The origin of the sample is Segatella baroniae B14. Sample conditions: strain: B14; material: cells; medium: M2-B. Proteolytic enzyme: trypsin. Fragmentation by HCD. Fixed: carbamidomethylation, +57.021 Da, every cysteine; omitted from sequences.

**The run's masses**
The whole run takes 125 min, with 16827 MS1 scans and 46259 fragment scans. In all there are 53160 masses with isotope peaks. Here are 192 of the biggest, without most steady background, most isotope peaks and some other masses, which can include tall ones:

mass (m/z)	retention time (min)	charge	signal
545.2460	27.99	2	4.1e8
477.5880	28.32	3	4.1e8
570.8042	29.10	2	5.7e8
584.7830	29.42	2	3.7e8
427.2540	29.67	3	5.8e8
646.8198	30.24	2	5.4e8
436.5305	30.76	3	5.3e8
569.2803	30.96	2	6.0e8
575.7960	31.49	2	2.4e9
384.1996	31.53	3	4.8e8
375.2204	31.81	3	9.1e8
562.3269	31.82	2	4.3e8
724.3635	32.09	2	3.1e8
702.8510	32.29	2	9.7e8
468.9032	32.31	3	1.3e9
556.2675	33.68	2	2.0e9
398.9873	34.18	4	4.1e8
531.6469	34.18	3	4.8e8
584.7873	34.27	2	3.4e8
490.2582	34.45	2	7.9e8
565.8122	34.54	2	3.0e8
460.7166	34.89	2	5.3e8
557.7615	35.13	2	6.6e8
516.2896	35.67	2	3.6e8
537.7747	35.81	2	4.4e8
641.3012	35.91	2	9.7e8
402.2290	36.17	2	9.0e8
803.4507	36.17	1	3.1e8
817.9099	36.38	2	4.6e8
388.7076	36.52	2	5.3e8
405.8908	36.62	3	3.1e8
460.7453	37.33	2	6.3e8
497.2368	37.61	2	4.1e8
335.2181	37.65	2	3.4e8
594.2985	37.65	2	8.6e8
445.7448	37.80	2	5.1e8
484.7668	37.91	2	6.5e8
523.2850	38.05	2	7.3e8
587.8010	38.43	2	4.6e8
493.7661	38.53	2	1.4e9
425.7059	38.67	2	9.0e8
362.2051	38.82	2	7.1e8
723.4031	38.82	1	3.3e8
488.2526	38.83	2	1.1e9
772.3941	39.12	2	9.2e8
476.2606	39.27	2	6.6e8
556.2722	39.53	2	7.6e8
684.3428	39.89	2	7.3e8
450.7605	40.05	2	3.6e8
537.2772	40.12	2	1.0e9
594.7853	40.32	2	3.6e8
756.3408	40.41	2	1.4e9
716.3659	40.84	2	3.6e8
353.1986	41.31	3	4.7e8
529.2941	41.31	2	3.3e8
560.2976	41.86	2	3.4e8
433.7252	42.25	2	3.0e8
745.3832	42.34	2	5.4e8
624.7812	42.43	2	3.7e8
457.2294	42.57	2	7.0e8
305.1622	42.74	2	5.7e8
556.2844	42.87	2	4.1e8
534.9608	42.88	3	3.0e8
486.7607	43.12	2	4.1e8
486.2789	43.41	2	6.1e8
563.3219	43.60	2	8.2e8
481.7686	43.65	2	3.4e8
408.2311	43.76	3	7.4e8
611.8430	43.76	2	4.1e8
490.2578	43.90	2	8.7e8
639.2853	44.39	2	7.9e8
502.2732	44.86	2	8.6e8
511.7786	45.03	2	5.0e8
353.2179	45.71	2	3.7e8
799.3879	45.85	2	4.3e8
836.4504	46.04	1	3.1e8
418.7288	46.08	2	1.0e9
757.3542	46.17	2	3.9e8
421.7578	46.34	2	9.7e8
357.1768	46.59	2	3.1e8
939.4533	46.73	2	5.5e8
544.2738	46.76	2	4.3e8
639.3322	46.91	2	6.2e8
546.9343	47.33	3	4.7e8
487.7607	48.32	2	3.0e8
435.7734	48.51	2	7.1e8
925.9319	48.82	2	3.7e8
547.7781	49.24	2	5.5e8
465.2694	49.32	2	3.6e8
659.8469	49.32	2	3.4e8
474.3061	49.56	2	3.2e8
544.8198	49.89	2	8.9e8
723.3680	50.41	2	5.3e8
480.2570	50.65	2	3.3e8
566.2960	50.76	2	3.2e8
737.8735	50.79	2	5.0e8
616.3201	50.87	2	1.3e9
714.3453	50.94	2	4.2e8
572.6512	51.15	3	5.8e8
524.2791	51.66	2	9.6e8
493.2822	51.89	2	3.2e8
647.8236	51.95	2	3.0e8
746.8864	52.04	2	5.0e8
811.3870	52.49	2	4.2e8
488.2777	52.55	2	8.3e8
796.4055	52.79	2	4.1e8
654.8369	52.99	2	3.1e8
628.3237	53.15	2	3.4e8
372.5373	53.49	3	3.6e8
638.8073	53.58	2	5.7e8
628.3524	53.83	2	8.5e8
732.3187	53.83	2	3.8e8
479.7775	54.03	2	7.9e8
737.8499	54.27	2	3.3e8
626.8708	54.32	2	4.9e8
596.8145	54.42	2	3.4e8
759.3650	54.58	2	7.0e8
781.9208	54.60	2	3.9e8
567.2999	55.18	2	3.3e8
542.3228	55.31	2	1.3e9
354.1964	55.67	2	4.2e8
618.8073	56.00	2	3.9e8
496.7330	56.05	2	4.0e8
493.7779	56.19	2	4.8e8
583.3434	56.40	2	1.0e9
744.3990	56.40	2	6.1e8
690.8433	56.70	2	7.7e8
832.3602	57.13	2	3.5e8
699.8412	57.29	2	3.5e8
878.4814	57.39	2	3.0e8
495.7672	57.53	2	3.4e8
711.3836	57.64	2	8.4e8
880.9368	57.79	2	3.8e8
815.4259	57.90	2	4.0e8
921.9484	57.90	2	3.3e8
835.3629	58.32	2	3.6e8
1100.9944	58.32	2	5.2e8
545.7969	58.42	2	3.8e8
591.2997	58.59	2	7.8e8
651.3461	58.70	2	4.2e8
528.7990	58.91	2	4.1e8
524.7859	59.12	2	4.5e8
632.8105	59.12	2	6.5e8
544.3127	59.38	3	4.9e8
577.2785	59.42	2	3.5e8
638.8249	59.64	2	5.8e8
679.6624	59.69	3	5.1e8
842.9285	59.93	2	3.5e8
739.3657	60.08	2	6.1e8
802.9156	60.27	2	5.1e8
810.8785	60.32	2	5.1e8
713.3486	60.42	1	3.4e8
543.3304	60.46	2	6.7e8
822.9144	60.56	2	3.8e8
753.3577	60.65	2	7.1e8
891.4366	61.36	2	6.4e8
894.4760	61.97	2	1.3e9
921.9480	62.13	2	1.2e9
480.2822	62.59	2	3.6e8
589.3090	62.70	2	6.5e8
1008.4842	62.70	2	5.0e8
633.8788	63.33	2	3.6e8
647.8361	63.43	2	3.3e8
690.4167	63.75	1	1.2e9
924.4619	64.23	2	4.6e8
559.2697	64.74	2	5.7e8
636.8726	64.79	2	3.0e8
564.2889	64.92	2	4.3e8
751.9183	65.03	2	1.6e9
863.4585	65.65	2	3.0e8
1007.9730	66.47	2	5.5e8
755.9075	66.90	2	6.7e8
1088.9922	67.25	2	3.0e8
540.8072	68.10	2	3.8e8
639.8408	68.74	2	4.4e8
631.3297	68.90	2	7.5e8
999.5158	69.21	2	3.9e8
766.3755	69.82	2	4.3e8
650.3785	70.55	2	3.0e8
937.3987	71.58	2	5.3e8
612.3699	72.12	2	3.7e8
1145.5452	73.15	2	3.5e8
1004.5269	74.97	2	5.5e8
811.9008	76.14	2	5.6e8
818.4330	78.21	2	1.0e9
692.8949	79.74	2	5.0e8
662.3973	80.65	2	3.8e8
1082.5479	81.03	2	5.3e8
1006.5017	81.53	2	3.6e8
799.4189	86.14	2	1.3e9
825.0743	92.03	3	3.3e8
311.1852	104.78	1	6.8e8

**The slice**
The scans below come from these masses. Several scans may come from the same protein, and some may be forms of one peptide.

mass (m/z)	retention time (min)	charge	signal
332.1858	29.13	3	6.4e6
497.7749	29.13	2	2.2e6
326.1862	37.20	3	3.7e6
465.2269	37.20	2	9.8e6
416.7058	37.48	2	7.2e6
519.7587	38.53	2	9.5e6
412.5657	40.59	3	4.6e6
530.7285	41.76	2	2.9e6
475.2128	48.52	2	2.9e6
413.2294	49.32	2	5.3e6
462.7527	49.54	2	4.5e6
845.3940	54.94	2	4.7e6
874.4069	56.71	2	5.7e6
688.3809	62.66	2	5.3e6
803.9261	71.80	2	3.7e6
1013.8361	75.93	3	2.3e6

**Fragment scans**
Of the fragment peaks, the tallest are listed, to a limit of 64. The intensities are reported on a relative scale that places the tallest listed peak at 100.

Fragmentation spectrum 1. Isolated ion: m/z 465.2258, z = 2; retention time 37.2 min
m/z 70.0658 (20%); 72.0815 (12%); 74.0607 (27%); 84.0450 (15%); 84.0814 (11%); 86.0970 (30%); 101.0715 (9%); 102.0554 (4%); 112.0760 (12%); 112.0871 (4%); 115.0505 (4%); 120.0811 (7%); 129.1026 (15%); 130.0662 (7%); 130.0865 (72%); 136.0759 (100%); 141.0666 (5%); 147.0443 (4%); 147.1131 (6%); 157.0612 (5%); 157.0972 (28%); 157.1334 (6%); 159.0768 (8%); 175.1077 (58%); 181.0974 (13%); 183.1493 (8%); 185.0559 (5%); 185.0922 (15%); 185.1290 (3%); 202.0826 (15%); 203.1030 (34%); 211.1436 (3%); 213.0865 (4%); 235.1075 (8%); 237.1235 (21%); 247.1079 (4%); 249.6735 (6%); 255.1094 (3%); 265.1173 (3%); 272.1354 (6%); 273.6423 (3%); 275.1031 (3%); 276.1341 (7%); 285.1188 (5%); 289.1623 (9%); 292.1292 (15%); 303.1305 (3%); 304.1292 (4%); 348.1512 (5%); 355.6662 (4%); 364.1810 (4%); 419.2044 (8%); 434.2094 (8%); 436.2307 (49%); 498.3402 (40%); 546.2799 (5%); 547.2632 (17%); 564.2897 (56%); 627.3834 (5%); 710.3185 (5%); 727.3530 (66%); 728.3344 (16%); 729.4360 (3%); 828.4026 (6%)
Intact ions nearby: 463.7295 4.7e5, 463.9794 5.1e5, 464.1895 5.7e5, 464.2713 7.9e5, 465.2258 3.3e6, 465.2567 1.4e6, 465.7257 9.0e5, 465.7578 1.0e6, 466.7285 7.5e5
Assignments: a1 74.0607 | Q-NH3 immonium 84.0450 | Q immonium 101.0715 | R-NH3 immonium 112.0871 | F immonium 120.0811 | Y immonium 136.0759 | a2 175.1077 | b2-H2O 185.0922 | b2 203.1030 | int. TY-CO 237.1235 | int. TY-H2O 247.1079 | int. TY 265.1173 | y2-NH3 272.1354 | int. QF 276.1341 | y2 289.1623 | int. YQ 292.1292 | y5-NH3(2+) 355.6662 | y5(2+) 364.1810 | y3-NH3 419.2044 | y3 436.2307 | y4-H2O 546.2799 | y4-NH3 547.2632 | y4 564.2897 | y5 727.3530 | y6 828.4026
Proposed peptide: TTYQFNR (prob. 0.99)
From: TonB-dependent receptor, plug (PBR_2083, D8DY47, Segatella baroniae)

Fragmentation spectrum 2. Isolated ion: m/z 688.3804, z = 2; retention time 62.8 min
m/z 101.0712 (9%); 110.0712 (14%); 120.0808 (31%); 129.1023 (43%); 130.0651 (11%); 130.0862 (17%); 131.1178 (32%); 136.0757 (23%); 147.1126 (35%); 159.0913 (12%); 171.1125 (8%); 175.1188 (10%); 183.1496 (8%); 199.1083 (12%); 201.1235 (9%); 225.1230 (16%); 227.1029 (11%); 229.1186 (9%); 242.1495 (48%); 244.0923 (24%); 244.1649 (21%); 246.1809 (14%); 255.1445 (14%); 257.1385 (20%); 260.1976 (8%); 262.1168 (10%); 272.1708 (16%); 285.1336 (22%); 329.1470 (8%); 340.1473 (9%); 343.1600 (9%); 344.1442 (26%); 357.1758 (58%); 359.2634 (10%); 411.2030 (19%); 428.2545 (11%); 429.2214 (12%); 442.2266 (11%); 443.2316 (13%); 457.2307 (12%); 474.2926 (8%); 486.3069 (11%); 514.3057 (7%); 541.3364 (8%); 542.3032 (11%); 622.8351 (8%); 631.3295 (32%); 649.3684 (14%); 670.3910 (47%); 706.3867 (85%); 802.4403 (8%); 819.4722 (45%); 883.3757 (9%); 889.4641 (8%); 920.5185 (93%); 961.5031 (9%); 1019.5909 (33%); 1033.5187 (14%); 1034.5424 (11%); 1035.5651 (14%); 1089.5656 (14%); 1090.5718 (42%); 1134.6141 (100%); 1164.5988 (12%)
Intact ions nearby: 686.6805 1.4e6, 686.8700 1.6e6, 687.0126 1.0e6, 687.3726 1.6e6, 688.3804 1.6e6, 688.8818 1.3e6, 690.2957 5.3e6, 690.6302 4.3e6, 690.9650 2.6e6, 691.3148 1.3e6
Assignments: Q immonium 101.0712 | Y immonium 136.0757 | int. IG 171.1125 | y1 175.1188 | int. VT 201.1235 | b2-NH3 225.1230 | b2 242.1495 | int. QD 244.0923 | y2-NH3 255.1445 | y2 272.1708 | b3-NH3 340.1473 | int. QDV 343.1600 | b3 357.1758 | y4 486.3069 | y11-H2O(2+) 622.8351 | y5 649.3684 | y6 706.3867 | y7-NH3 802.4403 | y7 819.4722 | y8 920.5185 | y9 1019.5909 | y10 1134.6141
Proposed peptide: LQDVTIGYTLPR (prob. 0.99)
From: TonB-dependent receptor, plug (PBR_2083, D8DY47, Segatella baroniae)

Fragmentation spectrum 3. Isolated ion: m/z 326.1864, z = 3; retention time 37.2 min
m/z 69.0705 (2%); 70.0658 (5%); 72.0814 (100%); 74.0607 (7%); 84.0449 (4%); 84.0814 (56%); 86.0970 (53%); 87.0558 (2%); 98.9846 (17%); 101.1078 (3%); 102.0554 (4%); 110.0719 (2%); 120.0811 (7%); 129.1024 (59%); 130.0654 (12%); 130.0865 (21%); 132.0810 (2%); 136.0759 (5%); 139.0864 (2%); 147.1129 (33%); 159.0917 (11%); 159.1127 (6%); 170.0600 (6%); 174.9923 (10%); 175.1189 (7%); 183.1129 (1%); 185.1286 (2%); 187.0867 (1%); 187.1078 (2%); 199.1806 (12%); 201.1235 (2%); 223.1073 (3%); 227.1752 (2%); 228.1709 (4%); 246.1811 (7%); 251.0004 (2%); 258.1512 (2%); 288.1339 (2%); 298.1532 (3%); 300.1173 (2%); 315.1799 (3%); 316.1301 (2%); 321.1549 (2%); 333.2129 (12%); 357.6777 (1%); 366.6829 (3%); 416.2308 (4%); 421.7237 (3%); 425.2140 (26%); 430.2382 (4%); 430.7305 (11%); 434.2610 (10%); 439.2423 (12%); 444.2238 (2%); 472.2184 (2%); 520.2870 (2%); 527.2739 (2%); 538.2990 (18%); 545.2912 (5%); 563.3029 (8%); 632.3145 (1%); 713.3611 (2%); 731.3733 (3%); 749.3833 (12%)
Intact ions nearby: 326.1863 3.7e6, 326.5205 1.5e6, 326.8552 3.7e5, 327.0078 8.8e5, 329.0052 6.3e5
Assignments: V immonium 72.0814 | y1(2+) 74.0607 | E-H2O immonium 84.0449 | K-NH3 immonium 84.0814 | K immonium 101.1078 | E immonium 102.0554 | y1-H2O 129.1024 | y1-NH3 130.0865 | y1 147.1129 | W immonium 159.0917 | int. SV-CO 159.1127 | int. SV 187.1078 | b2 228.1709 | y2 246.1811 | int. WE-CO 288.1339 | int. KW 315.1799 | int. WE 316.1301 | y3 333.2129 | b6-NH3(2+) 357.6777 | y6-NH3(2+) 366.6829 | y7-H2O(2+) 430.2382 | y7-NH3(2+) 430.7305 | y4 434.2610 | y7(2+) 439.2423 | int. KWE 444.2238 | y5-H2O 545.2912 | y5 563.3029 | b6-H2O 713.3611 | b6 731.3733 | y6 749.3833
Proposed peptide: VKWETSVK (prob. 0.99)
From: TonB-dependent receptor, plug (PBR_2083, D8DY47, Segatella baroniae)

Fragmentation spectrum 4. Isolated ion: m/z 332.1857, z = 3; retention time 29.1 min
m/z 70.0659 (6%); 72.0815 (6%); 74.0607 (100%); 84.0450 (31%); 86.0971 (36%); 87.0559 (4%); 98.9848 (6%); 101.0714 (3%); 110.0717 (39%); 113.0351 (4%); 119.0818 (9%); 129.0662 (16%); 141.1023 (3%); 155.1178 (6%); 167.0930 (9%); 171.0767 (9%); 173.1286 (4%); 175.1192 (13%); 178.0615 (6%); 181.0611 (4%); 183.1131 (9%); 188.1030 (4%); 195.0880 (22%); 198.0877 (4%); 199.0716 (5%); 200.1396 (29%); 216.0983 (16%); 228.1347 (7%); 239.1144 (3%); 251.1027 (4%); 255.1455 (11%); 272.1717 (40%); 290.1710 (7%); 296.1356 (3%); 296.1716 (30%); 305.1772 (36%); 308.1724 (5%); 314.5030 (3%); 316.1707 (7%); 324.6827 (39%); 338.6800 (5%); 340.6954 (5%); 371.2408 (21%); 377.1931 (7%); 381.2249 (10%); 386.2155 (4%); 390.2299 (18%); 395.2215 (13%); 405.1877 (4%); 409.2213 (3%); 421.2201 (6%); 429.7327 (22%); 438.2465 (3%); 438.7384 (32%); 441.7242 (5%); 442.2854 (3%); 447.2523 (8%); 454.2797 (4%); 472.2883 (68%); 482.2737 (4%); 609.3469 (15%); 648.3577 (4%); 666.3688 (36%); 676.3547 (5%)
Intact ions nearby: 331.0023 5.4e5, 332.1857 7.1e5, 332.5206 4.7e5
Assignments: P immonium 70.0659 | V immonium 72.0815 | a1 74.0607 | L/I immonium 86.0971 | N immonium 87.0559 | H immonium 110.0717 | int. GH-CO 167.0930 | y1 175.1192 | a2 188.1030 | int. GH 195.0880 | b2-H2O 198.0877 | b2-NH3 199.0716 | b2 216.0983 | y4-NH3(2+) 228.1347 | int. HT 239.1144 | y2-NH3 255.1455 | y2 272.1717 | int. GHT 296.1356 | y5-H2O(2+) 296.1716 | y5(2+) 305.1772 | int. IGH 308.1724 | y6-H2O(2+) 324.6827 | y3 371.2408 | y7-H2O(2+) 381.2249 | y7(2+) 390.2299 | int. IGHT 409.2213 | y8-H2O(2+) 438.2465 | y8-NH3(2+) 438.7384 | y8(2+) 447.2523 | y4-H2O 454.2797 | y4 472.2883 | y5 609.3469 | y6-H2O 648.3577 | y6 666.3688
Proposed peptide: TNIGHTVPR (prob. 0.99)
From: TonB-dependent receptor, plug (PBR_2083, D8DY47, Segatella baroniae)

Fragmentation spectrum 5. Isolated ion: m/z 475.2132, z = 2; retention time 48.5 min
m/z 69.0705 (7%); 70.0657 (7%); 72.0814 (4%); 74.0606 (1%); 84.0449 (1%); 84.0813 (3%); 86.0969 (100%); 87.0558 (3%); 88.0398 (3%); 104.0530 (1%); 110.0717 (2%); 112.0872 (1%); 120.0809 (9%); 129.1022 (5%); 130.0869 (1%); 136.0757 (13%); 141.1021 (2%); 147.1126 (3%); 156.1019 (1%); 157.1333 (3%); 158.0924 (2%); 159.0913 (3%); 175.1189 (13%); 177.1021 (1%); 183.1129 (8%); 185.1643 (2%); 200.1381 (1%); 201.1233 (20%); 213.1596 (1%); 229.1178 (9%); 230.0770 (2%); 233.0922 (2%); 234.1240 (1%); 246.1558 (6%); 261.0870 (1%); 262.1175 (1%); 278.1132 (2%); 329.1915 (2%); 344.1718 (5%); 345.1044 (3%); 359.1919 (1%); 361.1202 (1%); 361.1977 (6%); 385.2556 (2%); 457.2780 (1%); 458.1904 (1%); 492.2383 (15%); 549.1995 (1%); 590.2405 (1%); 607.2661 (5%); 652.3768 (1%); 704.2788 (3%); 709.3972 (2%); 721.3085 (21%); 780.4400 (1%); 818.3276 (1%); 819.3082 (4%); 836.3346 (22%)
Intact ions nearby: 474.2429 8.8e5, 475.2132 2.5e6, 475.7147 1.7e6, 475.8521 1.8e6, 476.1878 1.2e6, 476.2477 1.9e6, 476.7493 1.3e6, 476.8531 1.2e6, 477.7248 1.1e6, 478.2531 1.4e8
Assignments: L/I immonium 86.0969 | N immonium 87.0558 | D immonium 88.0398 | M immonium 104.0530 | R-NH3 immonium 112.0872 | y1-NH3 158.0924 | W immonium 159.0913 | y1 175.1189 | a2 201.1233 | b2 229.1178 | int. DN 230.0770 | y2-NH3 344.1718 | int. DND 345.1044 | int. NDM 361.1202 | y2 361.1977 | b4 458.1904 | y3 492.2383 | y4-NH3 590.2405 | y4 607.2661 | y5-NH3 704.2788 | y5 721.3085 | y6-H2O 818.3276 | y6-NH3 819.3082 | y6 836.3346
Proposed peptide: IDNDMWR (prob. 0.99)
From: TonB-dependent receptor, plug (PBR_2083, D8DY47, Segatella baroniae)

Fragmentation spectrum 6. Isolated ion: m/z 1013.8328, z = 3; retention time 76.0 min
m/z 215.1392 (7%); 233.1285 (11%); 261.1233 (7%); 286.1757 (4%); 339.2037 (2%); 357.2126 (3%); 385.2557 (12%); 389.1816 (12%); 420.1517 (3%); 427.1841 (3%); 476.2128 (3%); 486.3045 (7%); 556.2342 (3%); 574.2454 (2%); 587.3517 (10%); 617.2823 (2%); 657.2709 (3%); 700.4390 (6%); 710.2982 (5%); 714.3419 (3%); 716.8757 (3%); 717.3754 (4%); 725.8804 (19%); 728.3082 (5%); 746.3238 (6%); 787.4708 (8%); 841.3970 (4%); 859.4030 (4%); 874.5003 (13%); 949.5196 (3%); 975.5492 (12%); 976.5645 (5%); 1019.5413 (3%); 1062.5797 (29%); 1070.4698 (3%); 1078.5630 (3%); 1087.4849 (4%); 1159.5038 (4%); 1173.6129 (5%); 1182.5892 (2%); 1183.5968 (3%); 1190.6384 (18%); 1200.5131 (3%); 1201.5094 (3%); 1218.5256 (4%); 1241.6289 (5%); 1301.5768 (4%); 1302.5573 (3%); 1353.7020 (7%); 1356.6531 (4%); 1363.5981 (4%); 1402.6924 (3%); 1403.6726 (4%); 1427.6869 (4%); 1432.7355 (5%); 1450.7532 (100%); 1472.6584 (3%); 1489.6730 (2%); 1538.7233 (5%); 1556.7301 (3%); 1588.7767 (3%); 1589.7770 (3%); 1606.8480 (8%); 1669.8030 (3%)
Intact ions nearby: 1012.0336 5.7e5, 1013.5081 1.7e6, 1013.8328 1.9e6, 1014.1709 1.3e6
Assignments: a2 215.1392 | int. PY-CO 233.1285 | int. PY 261.1233 | int. TAL 286.1757 | y3 385.2557 | int. PYQ 389.1816 | b4-H2O 427.1841 | int. PYQS 476.2128 | y4 486.3045 | y5 587.3517 | b6-H2O 657.2709 | y6 700.4390 | y13-H2O(2+) 716.8757 | y13-NH3(2+) 717.3754 | y13(2+) 725.8804 | b7-H2O 728.3082 | b7 746.3238 | y7 787.4708 | b8-H2O 841.3970 | b8 859.4030 | y8 874.5003 | y9 975.5492 | y10 1062.5797 | b10-NH3 1070.4698 | b10 1087.4849 | y11-NH3 1173.6129 | y11 1190.6384 | b11-H2O 1200.5131 | b11-NH3 1201.5094 | b11 1218.5256 | b12-H2O 1301.5768 | b12-NH3 1302.5573 | y12 1353.7020 | y13-H2O 1432.7355 | y13 1450.7532 | b14-NH3 1472.6584 | b14 1489.6730 | y15 1606.8480
Proposed peptide: EIDSETALNNMTLGVPYQSTSSLTTPIR with an M+1 precursor (prob. 0.98)
From: TonB-dependent receptor, plug (PBR_2083, D8DY47, Segatella baroniae)

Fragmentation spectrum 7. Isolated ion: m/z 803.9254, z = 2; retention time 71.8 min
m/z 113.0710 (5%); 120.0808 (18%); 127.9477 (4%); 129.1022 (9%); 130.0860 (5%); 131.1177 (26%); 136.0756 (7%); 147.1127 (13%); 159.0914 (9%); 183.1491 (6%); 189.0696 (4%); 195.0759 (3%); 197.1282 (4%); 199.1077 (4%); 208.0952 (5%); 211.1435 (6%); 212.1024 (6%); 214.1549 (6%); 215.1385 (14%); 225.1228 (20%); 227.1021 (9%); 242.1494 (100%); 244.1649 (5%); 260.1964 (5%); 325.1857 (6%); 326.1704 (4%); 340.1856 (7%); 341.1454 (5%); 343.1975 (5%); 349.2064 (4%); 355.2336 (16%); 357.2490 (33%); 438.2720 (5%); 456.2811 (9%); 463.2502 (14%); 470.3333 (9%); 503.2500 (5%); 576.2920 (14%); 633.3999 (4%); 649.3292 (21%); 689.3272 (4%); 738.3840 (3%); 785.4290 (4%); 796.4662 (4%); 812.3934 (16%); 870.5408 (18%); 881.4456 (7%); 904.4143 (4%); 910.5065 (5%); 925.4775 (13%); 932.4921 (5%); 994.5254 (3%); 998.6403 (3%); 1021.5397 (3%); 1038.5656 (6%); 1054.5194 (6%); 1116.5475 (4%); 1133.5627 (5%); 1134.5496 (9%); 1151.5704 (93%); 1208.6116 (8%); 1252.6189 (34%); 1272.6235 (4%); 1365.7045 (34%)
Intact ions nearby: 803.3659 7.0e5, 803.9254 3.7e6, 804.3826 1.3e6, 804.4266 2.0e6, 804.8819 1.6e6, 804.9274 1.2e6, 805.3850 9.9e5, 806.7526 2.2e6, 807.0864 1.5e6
Assignments: y1-H2O 129.1022 | y1-NH3 130.0860 | Y immonium 136.0756 | y1 147.1127 | W immonium 159.0914 | int. IT-H2O 197.1282 | int. TP 199.1077 | a2 214.1549 | int. IT 215.1385 | b2-NH3 225.1228 | int. PE 227.1021 | b2 242.1494 | int. QIT-H2O 325.1857 | int. PEL 340.1856 | int. QIT 343.1975 | y3 349.2064 | b3 355.2336 | b4-H2O 438.2720 | b4 456.2811 | y4 463.2502 | int. PELY 503.2500 | y9(2+) 576.2920 | y5 649.3292 | int. PELYW 689.3272 | y12-H2O(2+) 738.3840 | y6 812.3934 | y7 925.4775 | y8 1054.5194 | y9-H2O 1133.5627 | y9-NH3 1134.5496 | y9 1151.5704 | y10 1252.6189 | y11 1365.7045
Proposed peptide: LQITPELYWNTTK (prob. 0.99)
From: TonB-dependent receptor, plug (PBR_2083, D8DY47, Segatella baroniae)
Probable co-eluting peptide: GMFSM[Oxidation]QNYYLPLK [z=2] - b2 189.0696 | y2 260.1964 | y3 357.2490 | y4 470.3333 | y5 633.3999 | y7 910.5065 | y8 1038.5656 | y10 1272.6235

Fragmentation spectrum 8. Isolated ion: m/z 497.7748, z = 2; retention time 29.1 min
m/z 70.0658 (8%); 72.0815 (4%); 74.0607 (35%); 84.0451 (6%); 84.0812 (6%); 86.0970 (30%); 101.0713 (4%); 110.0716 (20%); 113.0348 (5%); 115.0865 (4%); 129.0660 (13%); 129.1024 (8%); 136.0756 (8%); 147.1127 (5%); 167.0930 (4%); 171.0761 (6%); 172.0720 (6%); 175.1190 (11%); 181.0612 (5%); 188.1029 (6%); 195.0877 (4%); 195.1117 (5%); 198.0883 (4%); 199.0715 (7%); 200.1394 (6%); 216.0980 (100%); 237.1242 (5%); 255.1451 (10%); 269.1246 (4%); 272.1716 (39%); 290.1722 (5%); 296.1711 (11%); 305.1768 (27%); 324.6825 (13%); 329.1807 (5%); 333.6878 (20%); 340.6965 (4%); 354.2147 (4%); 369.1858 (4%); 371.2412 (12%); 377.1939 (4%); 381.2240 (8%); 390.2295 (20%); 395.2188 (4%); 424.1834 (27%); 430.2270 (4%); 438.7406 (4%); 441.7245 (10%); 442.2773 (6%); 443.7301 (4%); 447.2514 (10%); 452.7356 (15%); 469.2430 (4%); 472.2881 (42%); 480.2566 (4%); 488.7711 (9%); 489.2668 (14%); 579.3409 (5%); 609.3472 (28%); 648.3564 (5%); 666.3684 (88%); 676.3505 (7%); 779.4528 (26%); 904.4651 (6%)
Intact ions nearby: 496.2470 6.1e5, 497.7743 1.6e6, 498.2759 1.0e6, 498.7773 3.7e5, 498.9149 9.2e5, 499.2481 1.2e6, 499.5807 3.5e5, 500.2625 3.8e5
The same neutral mass as scan 4, at another charge and at about the same time. Recurring here: that scan's y2, y3, y4, y5, y5(2+), y6, y7(2+) and y8(2+).
Assignments: P immonium 70.0658 | V immonium 72.0815 | a1 74.0607 | L/I immonium 86.0970 | H immonium 110.0716 | int. GH-CO 167.0930 | y1 175.1190 | a2 188.1029 | int. GH 195.0877 | b2-H2O 198.0883 | b2-NH3 199.0715 | b2 216.0980 | y2-NH3 255.1451 | y2 272.1716 | y5-H2O(2+) 296.1711 | y5(2+) 305.1768 | y6-H2O(2+) 324.6825 | b3 329.1807 | y6(2+) 333.6878 | y3-NH3 354.2147 | y3 371.2412 | y7-H2O(2+) 381.2240 | y7(2+) 390.2295 | y8-NH3(2+) 438.7406 | y8(2+) 447.2514 | y4 472.2881 | p-H2O(2+) 488.7711 | p-NH3(2+) 489.2668 | y5 609.3472 | y6-H2O 648.3564 | y6 666.3684 | y7 779.4528
Proposed peptide: TNIGHTVPR (prob. 0.99)
From: TonB-dependent receptor, plug (PBR_2083, D8DY47, Segatella baroniae)

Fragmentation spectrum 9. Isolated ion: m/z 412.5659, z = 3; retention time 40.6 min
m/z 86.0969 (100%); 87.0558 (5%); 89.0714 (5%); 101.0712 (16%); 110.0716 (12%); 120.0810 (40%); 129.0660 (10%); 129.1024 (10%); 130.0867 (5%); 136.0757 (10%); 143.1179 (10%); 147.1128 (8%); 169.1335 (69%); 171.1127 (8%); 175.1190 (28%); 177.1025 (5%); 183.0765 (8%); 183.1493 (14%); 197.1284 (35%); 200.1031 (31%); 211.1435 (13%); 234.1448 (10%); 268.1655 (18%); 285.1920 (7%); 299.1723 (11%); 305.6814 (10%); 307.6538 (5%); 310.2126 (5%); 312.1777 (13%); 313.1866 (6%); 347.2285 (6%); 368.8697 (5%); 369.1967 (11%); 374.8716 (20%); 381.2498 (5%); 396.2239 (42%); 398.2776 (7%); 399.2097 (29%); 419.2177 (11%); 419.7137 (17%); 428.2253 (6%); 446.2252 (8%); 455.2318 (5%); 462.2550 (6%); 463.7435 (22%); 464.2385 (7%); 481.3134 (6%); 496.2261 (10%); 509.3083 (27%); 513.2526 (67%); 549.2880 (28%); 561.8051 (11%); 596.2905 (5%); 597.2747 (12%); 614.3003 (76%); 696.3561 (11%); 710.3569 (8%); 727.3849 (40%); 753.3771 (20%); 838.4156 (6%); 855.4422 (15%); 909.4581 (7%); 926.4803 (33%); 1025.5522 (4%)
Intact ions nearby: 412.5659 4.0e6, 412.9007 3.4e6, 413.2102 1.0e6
Assignments: L/I immonium 86.0969 | N immonium 87.0558 | Q immonium 101.0712 | H immonium 110.0716 | int. VA-CO 143.1179 | int. PV-CO 169.1335 | int. VA 171.1127 | y1 175.1190 | a2 183.1493 | int. PV 197.1284 | int. AQ 200.1031 | b2 211.1435 | int. PVA 268.1655 | int. VAQ 299.1723 | y5(2+) 307.6538 | b3 310.2126 | y2 312.1777 | int. AQI 313.1866 | y10(3+) 374.8716 | b4 381.2498 | int. PVAQ 396.2239 | y3 399.2097 | y7-H2O(2+) 419.2177 | y7-NH3(2+) 419.7137 | y7(2+) 428.2253 | y8-NH3(2+) 455.2318 | y8(2+) 463.7435 | a5 481.3134 | y4-NH3 496.2261 | b5 509.3083 | y4 513.2526 | y10(2+) 561.8051 | y5-H2O 596.2905 | y5-NH3 597.2747 | y5 614.3003 | y6-NH3 710.3569 | y6 727.3849 | y7-NH3 838.4156 | y7 855.4422 | y8-NH3 909.4581 | y8 926.4803 | y9 1025.5522
Proposed peptide: LPVAQITNSHR (prob. 0.99)
From: TonB-dependent receptor, plug (PBR_2083, D8DY47, Segatella baroniae)

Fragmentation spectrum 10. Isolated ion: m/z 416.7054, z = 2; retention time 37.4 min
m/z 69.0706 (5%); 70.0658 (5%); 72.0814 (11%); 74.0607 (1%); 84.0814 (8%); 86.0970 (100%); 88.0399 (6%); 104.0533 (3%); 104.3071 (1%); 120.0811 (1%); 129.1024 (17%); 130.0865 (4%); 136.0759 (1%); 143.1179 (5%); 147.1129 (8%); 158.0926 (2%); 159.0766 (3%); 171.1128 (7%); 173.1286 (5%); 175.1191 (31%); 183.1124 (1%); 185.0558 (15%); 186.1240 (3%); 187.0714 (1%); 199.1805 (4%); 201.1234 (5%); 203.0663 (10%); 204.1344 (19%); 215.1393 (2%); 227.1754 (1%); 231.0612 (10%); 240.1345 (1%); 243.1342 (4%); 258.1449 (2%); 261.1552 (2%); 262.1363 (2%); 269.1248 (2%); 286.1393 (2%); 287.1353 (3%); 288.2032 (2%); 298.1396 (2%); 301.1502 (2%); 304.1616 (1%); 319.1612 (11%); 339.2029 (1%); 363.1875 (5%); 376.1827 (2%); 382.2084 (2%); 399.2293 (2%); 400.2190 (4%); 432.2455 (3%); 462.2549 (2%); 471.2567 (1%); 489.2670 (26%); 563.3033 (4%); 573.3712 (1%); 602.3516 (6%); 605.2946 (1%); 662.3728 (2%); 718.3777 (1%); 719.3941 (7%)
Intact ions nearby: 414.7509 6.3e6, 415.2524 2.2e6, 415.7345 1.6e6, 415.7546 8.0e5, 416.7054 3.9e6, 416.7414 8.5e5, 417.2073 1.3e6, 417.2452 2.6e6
Assignments: K-NH3 immonium 84.0814 | L/I immonium 86.0970 | a1 88.0399 | a2 201.1234 | int. LDG 286.1393 | int. DGK 301.1502 | y4 432.2455 | y5-H2O 471.2567 | y5 489.2670
Proposed peptide: DLDGDGKI (prob. 0.20); else DDLGDGKI (prob. 0.15)
The peaks leave doubt about the order of one residue pair.
From: TonB-dependent receptor, plug (PBR_2083, D8DY47, Segatella baroniae), if the peptide is right

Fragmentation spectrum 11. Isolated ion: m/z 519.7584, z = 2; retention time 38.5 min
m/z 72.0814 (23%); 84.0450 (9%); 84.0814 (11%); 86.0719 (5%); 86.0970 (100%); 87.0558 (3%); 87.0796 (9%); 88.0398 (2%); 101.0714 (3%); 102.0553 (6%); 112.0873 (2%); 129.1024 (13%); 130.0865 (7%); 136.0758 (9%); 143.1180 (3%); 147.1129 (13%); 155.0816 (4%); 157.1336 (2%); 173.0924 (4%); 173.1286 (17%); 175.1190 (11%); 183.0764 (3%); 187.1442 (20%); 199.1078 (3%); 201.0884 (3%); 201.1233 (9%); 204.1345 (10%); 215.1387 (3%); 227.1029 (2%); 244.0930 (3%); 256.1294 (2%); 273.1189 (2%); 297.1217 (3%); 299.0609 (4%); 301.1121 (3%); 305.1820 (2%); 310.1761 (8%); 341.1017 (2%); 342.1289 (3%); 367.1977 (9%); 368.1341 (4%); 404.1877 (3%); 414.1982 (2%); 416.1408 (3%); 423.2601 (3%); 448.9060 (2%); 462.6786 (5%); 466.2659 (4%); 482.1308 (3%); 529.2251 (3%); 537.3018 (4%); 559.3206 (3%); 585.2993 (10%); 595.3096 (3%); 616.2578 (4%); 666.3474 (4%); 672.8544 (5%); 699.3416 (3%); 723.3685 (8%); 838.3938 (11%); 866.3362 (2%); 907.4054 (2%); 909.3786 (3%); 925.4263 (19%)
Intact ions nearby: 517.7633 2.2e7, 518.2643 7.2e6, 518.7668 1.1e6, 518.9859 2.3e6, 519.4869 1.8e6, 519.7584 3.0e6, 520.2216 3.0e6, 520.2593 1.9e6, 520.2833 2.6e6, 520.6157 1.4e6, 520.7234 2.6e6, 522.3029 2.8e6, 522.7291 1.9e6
Assignments: E-H2O immonium 84.0450 | K-NH3 immonium 84.0814 | L/I immonium 86.0970 | N immonium 87.0558 | D immonium 88.0398 | E immonium 102.0553 | y1-H2O 129.1024 | y1-NH3 130.0865 | Y immonium 136.0758 | y1 147.1129 | a2 173.1286 | b2 201.1233 | int. EN 244.0930 | int. GEN 301.1121 | y2 310.1761 | int. GENL 414.1982 | int. DGEN 416.1408 | y3 423.2601 | y4 537.3018 | b6 616.2578 | y5 666.3474 | y6 723.3685 | y7 838.3938 | y8 925.4263
Proposed peptide: ISDGENLYK (prob. 0.99)
From: TonB-dependent receptor, plug (PBR_2083, D8DY47, Segatella baroniae)

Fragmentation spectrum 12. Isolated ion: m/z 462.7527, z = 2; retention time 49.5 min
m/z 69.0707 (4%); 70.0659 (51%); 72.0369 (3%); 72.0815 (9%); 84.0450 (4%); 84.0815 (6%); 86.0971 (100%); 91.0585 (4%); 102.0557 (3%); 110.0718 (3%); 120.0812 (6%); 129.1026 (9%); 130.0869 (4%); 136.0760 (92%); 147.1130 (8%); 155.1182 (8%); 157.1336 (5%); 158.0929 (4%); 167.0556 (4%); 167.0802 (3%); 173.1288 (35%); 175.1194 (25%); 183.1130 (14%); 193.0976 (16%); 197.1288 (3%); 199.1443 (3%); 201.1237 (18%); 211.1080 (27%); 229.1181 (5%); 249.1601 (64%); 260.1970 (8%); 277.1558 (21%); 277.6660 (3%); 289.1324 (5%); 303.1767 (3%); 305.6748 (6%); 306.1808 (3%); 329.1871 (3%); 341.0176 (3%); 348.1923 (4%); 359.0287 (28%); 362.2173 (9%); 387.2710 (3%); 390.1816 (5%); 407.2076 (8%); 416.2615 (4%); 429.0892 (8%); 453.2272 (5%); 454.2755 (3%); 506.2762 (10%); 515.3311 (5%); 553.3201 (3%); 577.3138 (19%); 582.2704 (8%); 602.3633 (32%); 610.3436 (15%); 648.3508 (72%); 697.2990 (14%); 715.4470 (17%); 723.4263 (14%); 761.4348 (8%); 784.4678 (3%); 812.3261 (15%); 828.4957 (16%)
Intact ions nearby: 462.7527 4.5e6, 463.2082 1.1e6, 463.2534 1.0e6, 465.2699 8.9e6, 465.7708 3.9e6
Assignments: V immonium 72.0815 | L/I immonium 86.0971 | Y immonium 136.0760 | y1-NH3 158.0929 | int. VT-CO 173.1288 | y1 175.1194 | int. VT-H2O 183.1130 | int. VT 201.1237 | a2 249.1601 | b2 277.1558 | y2-NH3 289.1324 | b3 348.1923 | y3-NH3 390.1816 | y3 407.2076 | y4 506.2762 | y5 577.3138 | y6 648.3508 | y7 761.4348
Proposed peptide: YLAAVTMR (prob. 0.99)
From: TonB-dependent receptor, plug (PBR_2083, D8DY47, Segatella baroniae)

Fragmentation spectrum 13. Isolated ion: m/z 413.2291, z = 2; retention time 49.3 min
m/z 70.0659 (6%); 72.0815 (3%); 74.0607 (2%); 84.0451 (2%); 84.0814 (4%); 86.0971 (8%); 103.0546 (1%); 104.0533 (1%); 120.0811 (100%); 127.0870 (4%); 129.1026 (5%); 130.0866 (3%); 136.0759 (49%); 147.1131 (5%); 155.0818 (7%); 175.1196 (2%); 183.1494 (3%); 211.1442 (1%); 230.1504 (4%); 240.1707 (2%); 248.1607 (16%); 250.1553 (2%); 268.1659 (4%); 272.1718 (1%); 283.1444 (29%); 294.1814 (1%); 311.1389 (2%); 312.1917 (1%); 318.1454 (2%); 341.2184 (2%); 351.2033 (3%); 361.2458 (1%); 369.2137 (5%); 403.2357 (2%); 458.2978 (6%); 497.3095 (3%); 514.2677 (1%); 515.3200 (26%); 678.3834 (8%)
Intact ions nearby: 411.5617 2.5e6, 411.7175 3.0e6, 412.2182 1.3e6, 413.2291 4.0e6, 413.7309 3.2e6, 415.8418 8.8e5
Assignments: P immonium 70.0659 | T immonium 74.0607 | K-NH3 immonium 84.0814 | L/I immonium 86.0971 | F immonium 120.0811 | int. GP-CO 127.0870 | y1-H2O 129.1026 | y1-NH3 130.0866 | Y immonium 136.0759 | y1 147.1131 | int. GP 155.0818 | int. PL-CO 183.1494 | int. PL 211.1442 | y2-H2O 230.1504 | y2 248.1607 | int. GPL 268.1659 | a2 283.1444 | int. PLT-H2O 294.1814 | b2 311.1389 | int. PLT 312.1917 | int. YGP 318.1454 | y3 361.2458 | int. GPLT 369.2137 | y4 458.2978 | y5-H2O 497.3095 | y5 515.3200 | y6 678.3834
Proposed peptide: FYGPLTK (prob. 0.99)
From: TonB-dependent receptor, plug (PBR_2083, D8DY47, Segatella baroniae)

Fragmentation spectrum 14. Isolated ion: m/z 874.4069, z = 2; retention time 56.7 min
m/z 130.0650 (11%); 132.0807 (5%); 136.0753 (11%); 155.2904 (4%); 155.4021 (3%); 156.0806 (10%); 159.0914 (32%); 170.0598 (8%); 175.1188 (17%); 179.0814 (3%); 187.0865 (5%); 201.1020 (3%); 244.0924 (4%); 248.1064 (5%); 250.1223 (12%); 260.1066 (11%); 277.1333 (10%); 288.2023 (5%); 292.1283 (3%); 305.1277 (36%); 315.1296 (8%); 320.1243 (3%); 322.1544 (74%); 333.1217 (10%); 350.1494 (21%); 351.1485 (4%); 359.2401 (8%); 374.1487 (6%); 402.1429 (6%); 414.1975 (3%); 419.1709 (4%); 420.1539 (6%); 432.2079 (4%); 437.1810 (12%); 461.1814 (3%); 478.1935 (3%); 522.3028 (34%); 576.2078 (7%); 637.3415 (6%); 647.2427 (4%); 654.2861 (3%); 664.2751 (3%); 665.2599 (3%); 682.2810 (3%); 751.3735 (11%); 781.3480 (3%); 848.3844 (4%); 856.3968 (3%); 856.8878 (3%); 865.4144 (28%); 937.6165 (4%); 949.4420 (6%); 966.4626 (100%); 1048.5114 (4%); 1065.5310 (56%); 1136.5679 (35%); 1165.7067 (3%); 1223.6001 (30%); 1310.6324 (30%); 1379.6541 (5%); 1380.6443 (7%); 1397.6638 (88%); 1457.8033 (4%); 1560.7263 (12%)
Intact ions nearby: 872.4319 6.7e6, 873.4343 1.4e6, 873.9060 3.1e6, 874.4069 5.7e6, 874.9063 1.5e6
Assignments: Y immonium 136.0753 | W immonium 159.0914 | y1 175.1188 | y2 288.2023 | a2 322.1544 | b2 350.1494 | y3 359.2401 | b3-H2O 419.1709 | b3 437.1810 | y4 522.3028 | a6 654.2861 | b6-H2O 664.2751 | b6 682.2810 | y6 751.3735 | b7 781.3480 | y7-NH3 848.3844 | y7 865.4144 | y8-NH3 949.4420 | y8 966.4626 | y9-NH3 1048.5114 | y9 1065.5310 | y10 1136.5679 | y11 1223.6001 | y12 1310.6324 | y13-H2O 1379.6541 | y13-NH3 1380.6443 | y13 1397.6638 | y14 1560.7263
Proposed peptide: WYSSSAVTNNDYAIR with an M+1 precursor (prob. 0.99)
From: TonB-dependent receptor, plug (PBR_2083, D8DY47, Segatella baroniae)

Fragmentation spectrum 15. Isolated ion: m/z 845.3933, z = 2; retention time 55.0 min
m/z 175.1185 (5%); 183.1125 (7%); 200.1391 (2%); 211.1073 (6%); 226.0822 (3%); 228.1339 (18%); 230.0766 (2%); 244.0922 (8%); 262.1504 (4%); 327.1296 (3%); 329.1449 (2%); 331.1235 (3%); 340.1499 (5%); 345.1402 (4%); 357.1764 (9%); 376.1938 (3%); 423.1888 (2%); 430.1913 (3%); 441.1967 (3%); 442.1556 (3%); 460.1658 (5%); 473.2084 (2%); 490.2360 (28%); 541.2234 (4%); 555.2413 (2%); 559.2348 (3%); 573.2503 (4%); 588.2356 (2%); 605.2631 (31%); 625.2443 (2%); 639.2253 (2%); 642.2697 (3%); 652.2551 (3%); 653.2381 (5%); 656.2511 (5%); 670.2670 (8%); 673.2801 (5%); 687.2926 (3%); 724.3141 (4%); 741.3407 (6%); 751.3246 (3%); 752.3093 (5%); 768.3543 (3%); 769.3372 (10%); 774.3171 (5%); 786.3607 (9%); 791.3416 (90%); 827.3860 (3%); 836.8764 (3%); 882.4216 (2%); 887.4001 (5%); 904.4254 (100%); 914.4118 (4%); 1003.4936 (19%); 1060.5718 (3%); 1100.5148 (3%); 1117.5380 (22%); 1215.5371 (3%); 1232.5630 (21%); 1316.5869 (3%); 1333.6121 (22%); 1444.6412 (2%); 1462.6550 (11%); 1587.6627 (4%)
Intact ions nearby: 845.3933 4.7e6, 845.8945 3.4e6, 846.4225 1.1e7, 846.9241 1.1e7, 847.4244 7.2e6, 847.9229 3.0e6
Assignments: y1 175.1185 | a2 200.1391 | b2-NH3 211.1073 | int. NE-H2O 226.0822 | b2 228.1339 | int. DN 230.0766 | int. NE 244.0922 | y2 262.1504 | int. NET-H2O 327.1296 | int. DNV 329.1449 | int. TDN 331.1235 | b3-NH3 340.1499 | int. NET 345.1402 | b3 357.1764 | y3 376.1938 | int. TDNV 430.1913 | b4-NH3 441.1967 | int. NETD 460.1658 | y4-NH3 473.2084 | y4 490.2360 | b5-H2O 555.2413 | b5 573.2503 | y5-NH3 588.2356 | y5 605.2631 | b6-NH3 670.2670 | b6 687.2926 | b7-H2O 768.3543 | b7-NH3 769.3372 | y6-NH3 774.3171 | b7 786.3607 | y6 791.3416 | p-NH3(2+) 836.8764 | b8-NH3 882.4216 | y7-NH3 887.4001 | y7 904.4254 | y8 1003.4936 | y9-NH3 1100.5148 | y9 1117.5380 | y10-NH3 1215.5371 | y10 1232.5630 | y11-NH3 1316.5869 | y11 1333.6121 | y12-H2O 1444.6412 | y12 1462.6550
Proposed peptide: LNETDNVIWDNNSR (prob. 0.99)
From: TonB-dependent receptor, plug (PBR_2083, D8DY47, Segatella baroniae)

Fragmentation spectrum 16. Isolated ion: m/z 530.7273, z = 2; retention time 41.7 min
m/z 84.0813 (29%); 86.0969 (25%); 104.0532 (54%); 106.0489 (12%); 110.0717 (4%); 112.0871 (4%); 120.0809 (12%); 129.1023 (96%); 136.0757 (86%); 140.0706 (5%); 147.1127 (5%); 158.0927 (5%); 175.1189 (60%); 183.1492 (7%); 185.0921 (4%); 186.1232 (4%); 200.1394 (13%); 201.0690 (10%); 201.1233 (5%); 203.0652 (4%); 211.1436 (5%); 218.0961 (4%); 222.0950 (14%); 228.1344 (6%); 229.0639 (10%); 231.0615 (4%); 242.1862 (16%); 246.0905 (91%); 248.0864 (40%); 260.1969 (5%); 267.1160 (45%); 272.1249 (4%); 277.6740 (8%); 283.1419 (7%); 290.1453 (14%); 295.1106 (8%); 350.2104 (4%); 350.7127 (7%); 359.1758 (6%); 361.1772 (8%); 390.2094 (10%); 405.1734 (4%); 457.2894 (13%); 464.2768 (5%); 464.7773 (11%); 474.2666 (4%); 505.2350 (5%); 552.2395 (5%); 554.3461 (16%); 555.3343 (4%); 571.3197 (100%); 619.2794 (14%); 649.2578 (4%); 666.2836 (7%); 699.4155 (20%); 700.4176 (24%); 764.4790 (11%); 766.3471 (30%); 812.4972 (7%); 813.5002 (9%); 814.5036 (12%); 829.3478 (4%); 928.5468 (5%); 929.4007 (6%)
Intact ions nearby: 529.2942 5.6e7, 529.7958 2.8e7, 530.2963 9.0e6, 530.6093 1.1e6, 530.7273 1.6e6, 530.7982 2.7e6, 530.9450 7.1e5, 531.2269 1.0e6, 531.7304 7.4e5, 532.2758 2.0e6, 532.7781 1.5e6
Assignments: M immonium 104.0532 | R-NH3 immonium 112.0871 | F immonium 120.0809 | Y immonium 136.0757 | y1-NH3 158.0927 | y1 175.1189 | a2 267.1160 | b2 295.1106 | y3 390.2094 | y4 505.2350 | y5 619.2794 | y6 766.3471
Proposed peptide: MYFNDTNR (prob. 0.99)
From: TonB-dependent receptor, plug (PBR_2083, D8DY47, Segatella baroniae)
Probable co-eluting peptide: MNIKPLADR [z=2] - b2 246.0905 | y2 290.1453 | b3 359.1758 | y4 474.2666 | y5 571.3197 | y6 699.4155 | y7 812.4972

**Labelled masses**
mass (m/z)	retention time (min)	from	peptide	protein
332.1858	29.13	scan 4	TNIGHTVPR	TonB-dependent receptor, plug (D8DY47)
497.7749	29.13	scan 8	TNIGHTVPR	TonB-dependent receptor, plug (D8DY47)
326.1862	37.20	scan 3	VKWETSVK	TonB-dependent receptor, plug (D8DY47)
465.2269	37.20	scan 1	TTYQFNR	TonB-dependent receptor, plug (D8DY47)
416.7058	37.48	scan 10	DLDGDGKI (only a guess)	TonB-dependent receptor, plug (D8DY47), if the peptide is right
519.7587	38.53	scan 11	ISDGENLYK	TonB-dependent receptor, plug (D8DY47)
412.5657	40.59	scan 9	LPVAQITNSHR	TonB-dependent receptor, plug (D8DY47)
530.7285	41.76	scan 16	MYFNDTNR	TonB-dependent receptor, plug (D8DY47)
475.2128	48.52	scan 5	IDNDMWR	TonB-dependent receptor, plug (D8DY47)
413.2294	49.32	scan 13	FYGPLTK	TonB-dependent receptor, plug (D8DY47)
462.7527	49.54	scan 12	YLAAVTMR	TonB-dependent receptor, plug (D8DY47)
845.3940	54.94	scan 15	LNETDNVIWDNNSR	TonB-dependent receptor, plug (D8DY47)
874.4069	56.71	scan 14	WYSSSAVTNNDYAIR with an M+1 precursor	TonB-dependent receptor, plug (D8DY47)
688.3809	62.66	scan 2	LQDVTIGYTLPR	TonB-dependent receptor, plug (D8DY47)
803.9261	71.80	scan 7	LQITPELYWNTTK	TonB-dependent receptor, plug (D8DY47)
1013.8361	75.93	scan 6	EIDSETALNNMTLGVPYQSTSSLTTPIR with an M+1 precursor	TonB-dependent receptor, plug (D8DY47)

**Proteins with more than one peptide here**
- Scans 1, 2, 3, 4, 5, 6, 7, 8, 9, 11, 12, 13, 14, 15 and 16: 14 peptides of TonB-dependent receptor, plug (PBR_2083, D8DY47, Segatella baroniae). These scans cover residues 467-481, 489-499, 535-541, 546-573, 589-596, 650-656, 693-700, 714-726, 787-815, 891-899, 962-970 and 1014-1025 of its 1087 residues. Scan 10 may belong here too.